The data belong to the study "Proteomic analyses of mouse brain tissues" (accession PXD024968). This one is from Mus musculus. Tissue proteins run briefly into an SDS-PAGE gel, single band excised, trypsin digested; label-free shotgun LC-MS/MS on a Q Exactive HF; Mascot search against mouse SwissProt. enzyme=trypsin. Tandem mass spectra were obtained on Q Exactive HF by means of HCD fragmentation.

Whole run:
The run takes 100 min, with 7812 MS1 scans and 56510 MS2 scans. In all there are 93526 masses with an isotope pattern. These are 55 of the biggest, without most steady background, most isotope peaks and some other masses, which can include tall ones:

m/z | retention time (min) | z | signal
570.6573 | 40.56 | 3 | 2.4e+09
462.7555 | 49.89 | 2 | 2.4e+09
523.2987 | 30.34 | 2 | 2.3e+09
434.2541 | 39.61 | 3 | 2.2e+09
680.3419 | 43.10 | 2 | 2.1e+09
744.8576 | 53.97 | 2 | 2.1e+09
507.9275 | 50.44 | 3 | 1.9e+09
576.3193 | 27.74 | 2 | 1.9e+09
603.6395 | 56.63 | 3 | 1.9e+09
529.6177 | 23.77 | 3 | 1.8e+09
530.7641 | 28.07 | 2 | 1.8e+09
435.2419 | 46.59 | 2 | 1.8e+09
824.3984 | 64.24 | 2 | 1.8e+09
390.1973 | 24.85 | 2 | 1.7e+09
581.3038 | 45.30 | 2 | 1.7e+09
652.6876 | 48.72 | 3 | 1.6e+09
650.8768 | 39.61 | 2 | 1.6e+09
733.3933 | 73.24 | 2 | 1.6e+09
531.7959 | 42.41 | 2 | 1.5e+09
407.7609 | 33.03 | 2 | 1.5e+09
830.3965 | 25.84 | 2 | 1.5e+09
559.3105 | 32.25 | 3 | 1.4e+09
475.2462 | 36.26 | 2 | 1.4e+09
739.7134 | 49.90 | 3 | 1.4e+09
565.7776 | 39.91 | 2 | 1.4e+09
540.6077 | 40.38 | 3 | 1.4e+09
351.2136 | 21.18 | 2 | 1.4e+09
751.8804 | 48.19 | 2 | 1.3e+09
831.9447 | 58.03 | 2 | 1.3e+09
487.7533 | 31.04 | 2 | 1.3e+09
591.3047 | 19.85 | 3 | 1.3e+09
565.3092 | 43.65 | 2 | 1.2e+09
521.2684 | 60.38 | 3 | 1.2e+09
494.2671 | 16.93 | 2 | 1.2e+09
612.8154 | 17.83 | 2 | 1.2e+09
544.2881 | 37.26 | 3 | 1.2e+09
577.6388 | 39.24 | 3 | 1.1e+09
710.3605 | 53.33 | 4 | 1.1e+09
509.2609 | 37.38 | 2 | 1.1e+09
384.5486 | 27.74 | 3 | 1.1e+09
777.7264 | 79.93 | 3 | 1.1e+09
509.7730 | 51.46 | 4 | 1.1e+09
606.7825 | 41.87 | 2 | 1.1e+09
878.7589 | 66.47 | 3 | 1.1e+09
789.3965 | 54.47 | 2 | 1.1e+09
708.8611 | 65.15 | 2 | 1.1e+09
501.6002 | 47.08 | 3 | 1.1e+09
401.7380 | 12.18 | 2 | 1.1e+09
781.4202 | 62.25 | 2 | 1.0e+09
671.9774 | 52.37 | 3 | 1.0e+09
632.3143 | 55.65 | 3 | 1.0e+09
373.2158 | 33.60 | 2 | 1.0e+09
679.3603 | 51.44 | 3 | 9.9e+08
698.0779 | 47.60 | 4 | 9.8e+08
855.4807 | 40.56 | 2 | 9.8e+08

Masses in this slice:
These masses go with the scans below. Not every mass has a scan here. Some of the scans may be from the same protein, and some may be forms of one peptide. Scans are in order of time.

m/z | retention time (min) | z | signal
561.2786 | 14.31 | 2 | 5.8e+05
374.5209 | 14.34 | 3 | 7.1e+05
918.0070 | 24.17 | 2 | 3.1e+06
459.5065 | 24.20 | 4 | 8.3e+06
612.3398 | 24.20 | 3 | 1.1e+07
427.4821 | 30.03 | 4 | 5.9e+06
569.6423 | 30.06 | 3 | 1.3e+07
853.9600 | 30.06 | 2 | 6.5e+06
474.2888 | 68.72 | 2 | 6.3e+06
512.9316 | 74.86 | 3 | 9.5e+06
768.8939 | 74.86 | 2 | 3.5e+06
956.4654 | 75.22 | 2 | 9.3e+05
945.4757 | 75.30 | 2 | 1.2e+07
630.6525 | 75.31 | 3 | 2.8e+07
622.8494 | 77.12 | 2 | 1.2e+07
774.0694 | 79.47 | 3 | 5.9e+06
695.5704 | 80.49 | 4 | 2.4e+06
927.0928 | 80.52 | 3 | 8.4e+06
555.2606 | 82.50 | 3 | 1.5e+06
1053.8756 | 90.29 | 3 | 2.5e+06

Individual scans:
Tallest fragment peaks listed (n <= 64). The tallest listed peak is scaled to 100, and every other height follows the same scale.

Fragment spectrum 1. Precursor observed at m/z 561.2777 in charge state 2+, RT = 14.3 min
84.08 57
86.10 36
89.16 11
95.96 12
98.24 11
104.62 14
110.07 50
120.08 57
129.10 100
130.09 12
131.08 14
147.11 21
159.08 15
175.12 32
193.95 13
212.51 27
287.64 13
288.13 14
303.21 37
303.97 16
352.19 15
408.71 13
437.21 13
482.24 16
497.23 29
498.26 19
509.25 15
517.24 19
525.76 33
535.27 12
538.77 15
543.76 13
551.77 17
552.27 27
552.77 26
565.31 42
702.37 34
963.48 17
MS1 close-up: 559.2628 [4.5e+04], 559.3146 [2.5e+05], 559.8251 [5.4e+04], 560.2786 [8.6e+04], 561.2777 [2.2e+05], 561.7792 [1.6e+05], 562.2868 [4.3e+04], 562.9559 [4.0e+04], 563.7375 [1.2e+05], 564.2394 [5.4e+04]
Peak identities: immonium K-NH3 (84.08), immonium H (110.07), immonium F (120.08), y_1-H2O (129.10), y_1-NH3 (130.09), a_2 (131.08), y_1 (147.11), b_2 (159.08), b_3-H2O (288.13), y_2 (303.21), y_6^2 (408.71), y_7^2 (482.24), y_8-NH3^2 (517.24), y_8^2 (525.76), precursor-H2O^2 (552.27), precursor-NH3^2 (552.77), y_4 (565.31), y_5 (702.37), y_7 (963.48)
Proposed sequence: ASFNHFDRK, probability 0.99
Source protein: Alpha-actinin-3 (Actn3, O88990)

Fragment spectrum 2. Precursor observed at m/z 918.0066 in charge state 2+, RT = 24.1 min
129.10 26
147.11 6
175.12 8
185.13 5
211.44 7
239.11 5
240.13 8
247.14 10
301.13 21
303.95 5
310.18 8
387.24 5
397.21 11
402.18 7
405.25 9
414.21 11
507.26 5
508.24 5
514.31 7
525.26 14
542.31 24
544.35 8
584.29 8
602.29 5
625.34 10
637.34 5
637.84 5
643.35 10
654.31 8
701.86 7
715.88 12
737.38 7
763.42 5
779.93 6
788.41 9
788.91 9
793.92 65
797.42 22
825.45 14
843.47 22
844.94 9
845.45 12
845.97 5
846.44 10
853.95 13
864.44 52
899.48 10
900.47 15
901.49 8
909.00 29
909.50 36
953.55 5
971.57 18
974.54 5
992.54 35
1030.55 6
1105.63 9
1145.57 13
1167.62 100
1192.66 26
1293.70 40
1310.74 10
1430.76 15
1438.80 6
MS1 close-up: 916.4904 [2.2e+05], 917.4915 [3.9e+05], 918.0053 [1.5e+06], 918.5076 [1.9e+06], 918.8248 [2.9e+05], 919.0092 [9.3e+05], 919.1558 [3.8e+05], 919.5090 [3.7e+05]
Peak identities: y_1-H2O (129.10), y_1 (147.11), HT internal (239.11), YH internal (301.13), y_2 (310.18), b_3-H2O (387.24), y_3 (397.21), YHT internal (402.18), b_3 (405.25), IYH internal (414.21), y_4-H2O (507.26), y_4-NH3 (508.24), a_4 (514.31), y_4 (525.26), b_4 (542.31), b_5-H2O (625.34), b_5 (643.35), y_5 (654.31), y_12^2 (715.88), b_13^2 (763.42), y_13-H2O^2 (788.41), y_13-NH3^2 (788.91), y_13^2 (797.42), b_7-H2O (825.45), b_7 (843.47), b_14^2 (844.94), y_14-NH3^2 (845.45), y_7-H2O (846.44), y_14^2 (853.95), y_7 (864.44), precursor-H2O^2 (909.00), precursor-NH3^2 (909.50), b_8-H2O (953.55), b_8 (971.57), y_8 (992.54), y_9 (1105.63), y_10 (1192.66), y_11 (1293.70), b_11 (1310.74), y_12 (1430.76), b_12 (1438.80)
Proposed sequence: KIYHTSIKPLEQSYK, probability 0.99
Source protein: Sarcalumenin (Srl, Q7TQ48)

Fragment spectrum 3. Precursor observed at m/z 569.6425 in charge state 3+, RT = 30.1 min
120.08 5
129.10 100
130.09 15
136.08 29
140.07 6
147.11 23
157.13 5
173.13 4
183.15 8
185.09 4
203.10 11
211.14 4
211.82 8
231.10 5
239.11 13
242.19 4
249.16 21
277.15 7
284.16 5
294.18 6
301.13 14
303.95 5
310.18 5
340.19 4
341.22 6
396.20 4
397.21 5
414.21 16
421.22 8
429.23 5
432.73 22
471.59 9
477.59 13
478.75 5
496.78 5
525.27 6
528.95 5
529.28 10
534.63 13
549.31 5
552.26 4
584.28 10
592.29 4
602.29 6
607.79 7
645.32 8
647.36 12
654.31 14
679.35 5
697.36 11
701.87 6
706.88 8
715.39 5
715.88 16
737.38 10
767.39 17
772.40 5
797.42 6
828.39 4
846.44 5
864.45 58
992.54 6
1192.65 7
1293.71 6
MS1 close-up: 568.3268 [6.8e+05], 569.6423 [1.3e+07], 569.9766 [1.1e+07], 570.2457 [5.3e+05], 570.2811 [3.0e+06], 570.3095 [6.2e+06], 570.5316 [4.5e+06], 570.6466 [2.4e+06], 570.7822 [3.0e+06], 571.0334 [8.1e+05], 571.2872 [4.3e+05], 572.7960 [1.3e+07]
Compared with scan 2, the neutral mass is about 128.09 Da lighter. Shared peaks include that scan's y_4, y_5, y_7, y_8, y_10, y_11, y_12^2 and y_13^2. Shifted by that mass: that scan's b_3 to 277.15 (b_2 here), b_4 to 414.21 (b_3 here).
Peak identities: y_1-H2O (129.10), y_1-NH3 (130.09), immonium Y (136.08), y_1 (147.11), PL-CO internal (183.15), PL internal (211.14), HT internal (239.11), IK internal (242.19), a_2 (249.16), b_2 (277.15), YH internal (301.13), y_2 (310.18), PLE internal (340.19), b_3-H2O (396.20), y_3 (397.21), b_3 (414.21), y_7^2 (432.73), y_12^3 (477.59), y_8^2 (496.78), y_4 (525.27), b_5-H2O (584.28), b_5 (602.29), y_11^2 (647.36), y_5 (654.31), b_6-H2O (697.36), y_12-H2O^2 (706.88), y_12^2 (715.88), y_6 (767.39), b_13-NH3^2 (772.40), y_13^2 (797.42), y_7-H2O (846.44), y_7 (864.45), y_8 (992.54), y_10 (1192.65), y_11 (1293.71)
Proposed sequence: IYHTSIKPLEQSYK, probability 0.99
Source protein: Sarcalumenin (Srl, Q7TQ48)

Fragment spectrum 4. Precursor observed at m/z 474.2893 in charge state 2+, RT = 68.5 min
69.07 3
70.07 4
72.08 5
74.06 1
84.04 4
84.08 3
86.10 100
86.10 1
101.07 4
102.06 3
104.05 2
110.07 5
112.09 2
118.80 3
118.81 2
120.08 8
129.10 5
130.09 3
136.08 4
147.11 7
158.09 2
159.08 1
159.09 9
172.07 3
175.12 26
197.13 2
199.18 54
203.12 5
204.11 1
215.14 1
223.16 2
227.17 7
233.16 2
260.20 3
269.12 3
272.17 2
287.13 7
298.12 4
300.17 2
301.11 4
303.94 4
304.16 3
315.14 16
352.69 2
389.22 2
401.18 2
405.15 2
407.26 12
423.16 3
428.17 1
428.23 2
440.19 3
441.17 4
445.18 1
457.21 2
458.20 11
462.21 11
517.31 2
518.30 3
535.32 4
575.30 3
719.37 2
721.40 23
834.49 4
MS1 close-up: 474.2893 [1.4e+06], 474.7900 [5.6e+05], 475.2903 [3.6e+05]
Peak identities: immonium Q-NH3 (84.04), immonium K-NH3 (84.08), immonium L/I (86.10), immonium Q (101.07), immonium F (120.08), y_1-H2O (129.10), y_1-NH3 (130.09), y_1 (147.11), immonium W (159.09), a_2 (199.18), b_2 (227.17), y_2 (260.20), IW-CO internal (272.17), IW internal (300.17), WQ internal (315.14), y_5-NH3^2 (352.69), QFI internal (389.22), y_3 (407.26), IWQ internal (428.23), WQF internal (462.21), y_4-H2O (517.31), y_4-NH3 (518.30), y_4 (535.32), IWQF internal (575.30), y_5 (721.40), y_6 (834.49)
Proposed sequence: IIWQFIK, probability 0.99
Source protein: Isocitrate dehydrogenase [NADP], mitochondrial (Idh2, P54071) (or a close relative)

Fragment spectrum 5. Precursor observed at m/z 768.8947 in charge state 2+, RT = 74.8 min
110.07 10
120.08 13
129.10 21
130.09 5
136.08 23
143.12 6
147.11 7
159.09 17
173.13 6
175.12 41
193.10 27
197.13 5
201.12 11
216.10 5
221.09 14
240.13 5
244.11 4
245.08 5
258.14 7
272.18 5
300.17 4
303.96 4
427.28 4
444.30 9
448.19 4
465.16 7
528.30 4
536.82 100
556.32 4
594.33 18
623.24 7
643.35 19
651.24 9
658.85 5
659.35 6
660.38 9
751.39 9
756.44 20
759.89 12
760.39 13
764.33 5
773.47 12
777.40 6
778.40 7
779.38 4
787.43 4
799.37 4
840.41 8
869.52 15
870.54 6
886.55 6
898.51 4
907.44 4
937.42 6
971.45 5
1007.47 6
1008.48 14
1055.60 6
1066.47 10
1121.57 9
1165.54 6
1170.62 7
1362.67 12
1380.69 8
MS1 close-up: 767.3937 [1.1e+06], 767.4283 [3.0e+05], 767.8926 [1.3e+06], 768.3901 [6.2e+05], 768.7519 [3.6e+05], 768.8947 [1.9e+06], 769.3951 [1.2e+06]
Peak identities: immonium Y (136.08), immonium W (159.09), LS-CO internal (173.13), y_1 (175.12), a_2 (193.10), LS internal (201.12), b_2 (221.09), ED internal (245.08), y_3-NH3 (427.28), y_3 (444.30), b_4 (465.16), y_8-NH3^2 (528.30), y_8^2 (536.82), y_4-NH3 (556.32), y_9^2 (594.33), a_5 (623.24), y_5-NH3 (643.35), b_5 (651.24), y_10^2 (658.85), y_10^2 13C (659.35), y_5 (660.38), y_6-NH3 (756.44), precursor-H2O^2 (759.89), precursor-NH3^2 (760.39), b_6 (764.33), y_6 (773.47), y_7-NH3 (869.52), y_7 (886.55), y_8-NH3 (1055.60), y_9-NH3 (1170.62), b_11 (1362.67)
Proposed sequence: GYEDWLLSEIRR, probability 0.99
Source protein: Alpha-actinin-3 (Actn3, O88990)

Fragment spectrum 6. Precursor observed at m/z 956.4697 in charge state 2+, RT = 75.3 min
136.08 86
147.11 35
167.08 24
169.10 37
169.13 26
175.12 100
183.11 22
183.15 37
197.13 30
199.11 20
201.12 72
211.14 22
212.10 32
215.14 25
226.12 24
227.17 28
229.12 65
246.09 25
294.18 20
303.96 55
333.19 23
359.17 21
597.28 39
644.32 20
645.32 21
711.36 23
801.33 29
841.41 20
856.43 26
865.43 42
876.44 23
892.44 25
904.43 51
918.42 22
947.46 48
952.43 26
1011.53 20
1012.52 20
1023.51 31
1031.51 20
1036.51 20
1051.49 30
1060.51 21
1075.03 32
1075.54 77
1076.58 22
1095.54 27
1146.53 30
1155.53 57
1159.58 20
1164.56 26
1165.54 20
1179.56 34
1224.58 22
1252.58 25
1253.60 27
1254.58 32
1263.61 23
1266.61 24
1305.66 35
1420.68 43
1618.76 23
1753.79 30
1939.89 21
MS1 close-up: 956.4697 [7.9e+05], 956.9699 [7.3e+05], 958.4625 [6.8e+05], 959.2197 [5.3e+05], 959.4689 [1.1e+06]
Peak identities: none made
Proposed sequence: unidentified

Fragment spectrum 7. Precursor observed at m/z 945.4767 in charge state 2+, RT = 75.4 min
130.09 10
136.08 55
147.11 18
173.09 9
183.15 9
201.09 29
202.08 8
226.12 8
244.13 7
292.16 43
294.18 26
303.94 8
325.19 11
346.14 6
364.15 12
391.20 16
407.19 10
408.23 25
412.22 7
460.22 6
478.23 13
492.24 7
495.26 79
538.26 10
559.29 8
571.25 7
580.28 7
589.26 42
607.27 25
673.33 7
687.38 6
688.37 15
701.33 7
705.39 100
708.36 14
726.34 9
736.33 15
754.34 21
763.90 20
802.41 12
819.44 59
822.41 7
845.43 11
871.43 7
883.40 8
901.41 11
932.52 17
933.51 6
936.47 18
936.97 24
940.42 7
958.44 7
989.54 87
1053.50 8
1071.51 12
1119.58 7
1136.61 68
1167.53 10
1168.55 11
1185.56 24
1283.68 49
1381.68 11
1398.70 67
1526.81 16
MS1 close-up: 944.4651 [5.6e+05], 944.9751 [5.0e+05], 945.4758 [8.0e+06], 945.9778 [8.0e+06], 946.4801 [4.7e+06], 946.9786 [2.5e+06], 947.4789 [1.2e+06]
Peak identities: y_1-NH3 (130.09), immonium Y (136.08), y_1 (147.11), a_2 (173.09), b_2 (201.09), SN internal (202.08), KD internal (244.13), YK internal (292.16), y_2 (294.18), INP internal (325.19), b_3-H2O (346.14), b_3 (364.15), y_3-NH3 (391.20), YKD internal (407.19), y_3 (408.23), NPIS internal (412.22), y_4-NH3 (478.23), b_4 (492.24), y_4 (495.26), KDFF internal (538.26), PISNF internal (559.29), b_5-H2O (589.26), b_5 (607.27), y_6-H2O (687.38), y_6-NH3 (688.37), y_6 (705.39), a_6 (726.34), b_6-H2O (736.33), b_6 (754.34), y_13^2 (763.90), y_7-NH3 (802.41), y_7 (819.44), y_14^2 (845.43), b_7-H2O (883.40), b_7 (901.41), y_8 (932.52), precursor-H2O^2 (936.47), precursor-H2O^2 13C (936.97), b_8-H2O (940.42), y_9 (989.54), b_9-H2O (1053.50), b_9 (1071.51), y_10-NH3 (1119.58), y_10 (1136.61), b_10 (1185.56), y_11 (1283.68), y_12-NH3 (1381.68), y_12 (1398.70), y_13 (1526.81)
Proposed sequence: EAYKDFFGINPISNFK, probability 0.99
Source protein: Sarcalumenin (Srl, Q7TQ48)

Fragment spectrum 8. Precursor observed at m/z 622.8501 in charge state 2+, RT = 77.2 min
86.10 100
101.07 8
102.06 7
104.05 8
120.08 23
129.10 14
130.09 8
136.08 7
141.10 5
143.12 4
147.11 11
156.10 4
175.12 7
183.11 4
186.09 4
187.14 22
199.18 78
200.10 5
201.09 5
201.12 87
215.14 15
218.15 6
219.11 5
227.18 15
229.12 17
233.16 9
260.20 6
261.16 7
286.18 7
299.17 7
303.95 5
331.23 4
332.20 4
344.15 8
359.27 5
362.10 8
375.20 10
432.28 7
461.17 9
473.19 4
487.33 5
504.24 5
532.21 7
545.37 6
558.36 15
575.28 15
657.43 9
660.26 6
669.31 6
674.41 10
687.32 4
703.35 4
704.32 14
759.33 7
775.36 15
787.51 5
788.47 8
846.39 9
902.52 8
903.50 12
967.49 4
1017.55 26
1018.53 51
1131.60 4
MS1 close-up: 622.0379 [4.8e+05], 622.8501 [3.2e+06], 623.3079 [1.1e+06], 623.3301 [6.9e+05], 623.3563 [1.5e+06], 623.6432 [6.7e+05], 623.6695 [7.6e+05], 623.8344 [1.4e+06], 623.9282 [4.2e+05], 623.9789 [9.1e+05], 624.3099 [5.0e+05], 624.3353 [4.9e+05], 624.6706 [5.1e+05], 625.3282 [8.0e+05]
Peak identities: immonium L/I (86.10), immonium Q (101.07), immonium M (104.05), y_1-H2O (129.10), y_1-NH3 (130.09), y_1 (147.11), a_2 (199.18), AQ internal (200.10), ID-CO internal (201.12), b_2 (227.18), ID internal (229.12), y_2 (260.20), VAQ internal (299.17), IDD internal (344.15), y_3 (359.27), DDM internal (362.10), DDMV internal (461.17), y_4 (487.33), y_5 (558.36), y_6 (657.43), y_7 (788.47), y_8 (903.50), b_9-H2O (967.49), y_9 (1018.53), y_10 (1131.60)
Proposed sequence: LIDDMVAQVLK, probability 0.99
Source protein: Isocitrate dehydrogenase [NADP], mitochondrial (Idh2, P54071)

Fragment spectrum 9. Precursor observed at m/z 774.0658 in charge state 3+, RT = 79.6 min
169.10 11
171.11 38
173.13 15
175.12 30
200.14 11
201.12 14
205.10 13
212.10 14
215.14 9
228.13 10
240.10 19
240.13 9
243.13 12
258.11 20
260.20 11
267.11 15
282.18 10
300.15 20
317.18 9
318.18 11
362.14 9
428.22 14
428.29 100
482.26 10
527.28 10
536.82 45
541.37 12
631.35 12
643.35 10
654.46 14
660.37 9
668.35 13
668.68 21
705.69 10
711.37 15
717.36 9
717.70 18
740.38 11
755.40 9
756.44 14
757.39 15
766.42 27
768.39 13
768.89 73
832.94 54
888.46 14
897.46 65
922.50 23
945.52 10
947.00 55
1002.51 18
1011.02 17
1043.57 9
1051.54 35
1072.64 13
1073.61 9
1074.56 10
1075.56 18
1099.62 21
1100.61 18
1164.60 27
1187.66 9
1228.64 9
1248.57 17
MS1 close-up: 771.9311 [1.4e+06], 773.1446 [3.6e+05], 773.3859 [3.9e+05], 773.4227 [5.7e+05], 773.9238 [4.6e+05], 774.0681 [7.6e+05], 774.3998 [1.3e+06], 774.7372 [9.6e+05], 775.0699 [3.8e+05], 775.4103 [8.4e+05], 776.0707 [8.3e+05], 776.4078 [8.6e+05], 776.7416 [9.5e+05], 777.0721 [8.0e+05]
Relative to scan 5, the neutral mass is about 783.40 Da heavier. The peaks in common include scan 5's y_1, y_5 and y_8^2. Shifted by that mass: scan 5's b_4 to 1248.57 (b_11 here).
Peak identities: b_2 (171.11), LS-CO internal (173.13), y_1 (175.12), QV-CO internal (200.14), LS internal (201.12), LE-CO internal (215.14), QV internal (228.13), EQ-H2O internal (240.10), LE internal (243.13), EQ internal (258.11), b_3 (300.15), b_4 (428.22), b_5 (527.28), y_8^2 (536.82), y_5-NH3 (643.35), y_5 (660.37), y_17^3 (717.36), y_17^3 13C (717.70), y_11^2 (740.38), y_6-NH3 (756.44), b_7-H2O (766.42), precursor-NH3^3 (768.39), y_12^2 (768.89), y_13^2 (832.94), y_14-H2O^2 (888.46), y_14^2 (897.46), y_15^2 (947.00), y_16-NH3^2 (1002.51), y_16^2 (1011.02), y_8 (1072.64), y_17^2 (1075.56), y_9 (1187.66), b_11 (1248.57)
Proposed sequence: GLEQVEKGYEDWLLSEIRR, probability 0.99
Source protein: Alpha-actinin-3 (Actn3, O88990)
Likely also present: FGLEGC[+57.0215]EVLIPALK/2 at m/z 773.42, with b_2 (205.10), y_2 (260.20), b_3 (318.18), y_4 (428.29), y_5 (541.37), y_10 (1099.62)

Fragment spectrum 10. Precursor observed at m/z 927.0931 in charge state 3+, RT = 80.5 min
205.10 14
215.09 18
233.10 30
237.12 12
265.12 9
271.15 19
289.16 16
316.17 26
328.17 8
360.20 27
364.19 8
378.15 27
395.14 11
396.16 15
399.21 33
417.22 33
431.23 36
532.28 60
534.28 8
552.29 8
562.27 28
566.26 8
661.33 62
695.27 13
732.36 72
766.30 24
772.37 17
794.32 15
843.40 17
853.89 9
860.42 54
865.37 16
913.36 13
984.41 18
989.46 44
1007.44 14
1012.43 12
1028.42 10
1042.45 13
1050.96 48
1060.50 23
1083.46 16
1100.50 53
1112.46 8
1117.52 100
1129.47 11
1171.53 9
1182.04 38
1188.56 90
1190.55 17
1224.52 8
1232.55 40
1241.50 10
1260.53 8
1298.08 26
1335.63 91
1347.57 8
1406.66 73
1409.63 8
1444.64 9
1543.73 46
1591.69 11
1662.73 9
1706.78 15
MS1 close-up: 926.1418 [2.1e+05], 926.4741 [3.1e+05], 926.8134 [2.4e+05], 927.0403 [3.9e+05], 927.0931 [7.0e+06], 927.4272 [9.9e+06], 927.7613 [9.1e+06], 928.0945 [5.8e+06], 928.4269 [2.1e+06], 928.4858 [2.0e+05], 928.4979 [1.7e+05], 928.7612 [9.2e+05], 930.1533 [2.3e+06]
Peak identities: MT-CO internal (205.10), MT-H2O internal (215.09), MT internal (233.10), TY-CO internal (237.12), TY internal (265.12), y_2 (289.16), b_3 (316.17), y_3 (360.20), TYV internal (364.19), MTY-H2O internal (378.15), SC[+57.0215]F internal (395.14), MTY internal (396.16), b_4-H2O (399.21), b_4 (417.22), y_4 (431.23), y_5 (532.28), b_5-H2O (562.27), y_6 (661.33), y_7 (732.36), y_15^2 (772.37), y_8-NH3 (843.40), y_16^2 (853.89), y_8 (860.42), y_9 (989.46), y_18^2 (1007.44), y_19-NH3^2 (1042.45), y_19^2 (1050.96), y_10 (1060.50), y_20^2 (1100.50), y_11 (1117.52), y_12-NH3 (1171.53), y_21^2 (1182.04), y_12 (1188.56), y_22^2 (1232.55), y_23^2 (1298.08), y_13 (1335.63), y_14 (1406.66), b_12 (1444.64), y_15 (1543.73), b_13 (1591.69), b_14 (1662.73), y_16 (1706.78)
Proposed sequence: AIMTYVSC[+57.0215]FYHAFAGAEQAETAANR, probability 0.99
Source protein: Alpha-actinin-3 (Actn3, O88990) (or a close relative)

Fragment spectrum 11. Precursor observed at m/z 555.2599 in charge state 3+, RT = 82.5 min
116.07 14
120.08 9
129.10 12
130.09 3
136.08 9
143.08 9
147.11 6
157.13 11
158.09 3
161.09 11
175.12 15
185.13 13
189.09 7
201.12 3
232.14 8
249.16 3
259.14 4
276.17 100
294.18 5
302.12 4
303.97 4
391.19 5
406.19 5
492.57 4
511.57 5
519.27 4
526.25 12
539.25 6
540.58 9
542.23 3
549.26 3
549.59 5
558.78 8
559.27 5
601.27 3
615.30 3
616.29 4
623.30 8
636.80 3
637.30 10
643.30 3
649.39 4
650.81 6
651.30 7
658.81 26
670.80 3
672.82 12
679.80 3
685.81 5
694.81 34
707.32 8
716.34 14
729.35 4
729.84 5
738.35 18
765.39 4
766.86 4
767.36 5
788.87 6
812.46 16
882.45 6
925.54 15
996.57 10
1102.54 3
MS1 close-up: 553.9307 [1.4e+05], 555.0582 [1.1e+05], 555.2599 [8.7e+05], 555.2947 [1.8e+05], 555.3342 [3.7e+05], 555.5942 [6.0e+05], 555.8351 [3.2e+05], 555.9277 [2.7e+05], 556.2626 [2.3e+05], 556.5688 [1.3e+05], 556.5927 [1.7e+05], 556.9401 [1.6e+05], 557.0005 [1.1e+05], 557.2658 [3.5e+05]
Peak identities: immonium Y (136.08), y_1-NH3 (158.09), a_2 (161.09), y_1 (175.12), b_2 (189.09), y_2-NH3 (259.14), y_2 (276.17), b_3-H2O (302.12), y_3 (391.19), y_12^3 (492.57), y_13^3 (526.25), precursor-H2O^3 (549.26), precursor-NH3^3 (549.59), y_9^2 (559.27), y_10^2 (616.29), y_11^2 (672.82), y_12-H2O^2 (729.35), y_12-NH3^2 (729.84), y_12^2 (738.35), y_13^2 (788.87)
Proposed sequence: STMINYLLGLEDTR and a calcium ion in place of two protons (+37.947 Da), position not fixed by the fragments, probability 0.90
Source protein: Sarcalumenin (Srl, Q7TQ48)

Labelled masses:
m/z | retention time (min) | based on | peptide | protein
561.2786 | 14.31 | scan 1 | ASFNHFDRK | Actn3
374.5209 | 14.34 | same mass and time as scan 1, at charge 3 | ASFNHFDRK | Actn3
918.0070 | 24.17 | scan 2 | KIYHTSIKPLEQSYK | Srl
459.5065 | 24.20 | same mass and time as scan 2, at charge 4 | KIYHTSIKPLEQSYK | Srl
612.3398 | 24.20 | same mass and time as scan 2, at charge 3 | KIYHTSIKPLEQSYK | Srl
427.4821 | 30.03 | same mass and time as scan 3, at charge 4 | IYHTSIKPLEQSYK | Srl
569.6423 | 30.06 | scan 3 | IYHTSIKPLEQSYK | Srl
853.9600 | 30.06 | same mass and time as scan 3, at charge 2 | IYHTSIKPLEQSYK | Srl
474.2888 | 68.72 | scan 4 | IIWQFIK | Idh2 (or a close relative)
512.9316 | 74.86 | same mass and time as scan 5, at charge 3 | GYEDWLLSEIRR | Actn3
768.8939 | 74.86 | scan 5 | GYEDWLLSEIRR | Actn3
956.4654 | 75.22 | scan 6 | not assigned | -
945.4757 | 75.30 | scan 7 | EAYKDFFGINPISNFK | Srl
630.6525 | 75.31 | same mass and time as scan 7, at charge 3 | EAYKDFFGINPISNFK | Srl
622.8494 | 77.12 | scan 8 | LIDDMVAQVLK | Idh2
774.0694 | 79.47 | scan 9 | GLEQVEKGYEDWLLSEIRR | Actn3
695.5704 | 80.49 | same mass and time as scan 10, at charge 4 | AIMTYVSC[+57.0215]FYHAFAGAEQAETAANR | Actn3 (or a close relative)
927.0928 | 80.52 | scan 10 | AIMTYVSC[+57.0215]FYHAFAGAEQAETAANR | Actn3 (or a close relative)
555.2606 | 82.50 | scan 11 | STMINYLLGLEDTR with a calcium ion in place of two protons (+37.947 Da) (unlocalised) | Srl
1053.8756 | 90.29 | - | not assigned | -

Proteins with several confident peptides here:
- Scans 1, 5, 9 and 10: 4 peptides of Alpha-actinin-3 (Actn3, O88990). These scans cover residues 250-274, 383-401 and 766-774 of its 900 residues. 1 of the peptides could also come from a close relative.
- Scans 2, 3, 7 and 11: 4 peptides of Sarcalumenin (Srl, Q7TQ48). These scans cover residues 61-75, 106-119 and 398-413 of its 472 residues.
- Scans 4 and 8: 2 peptides of Isocitrate dehydrogenase [NADP], mitochondrial (Idh2, P54071). These scans cover residues 61-67 and 289-299 of its 452 residues. 1 of the peptides could also come from a close relative.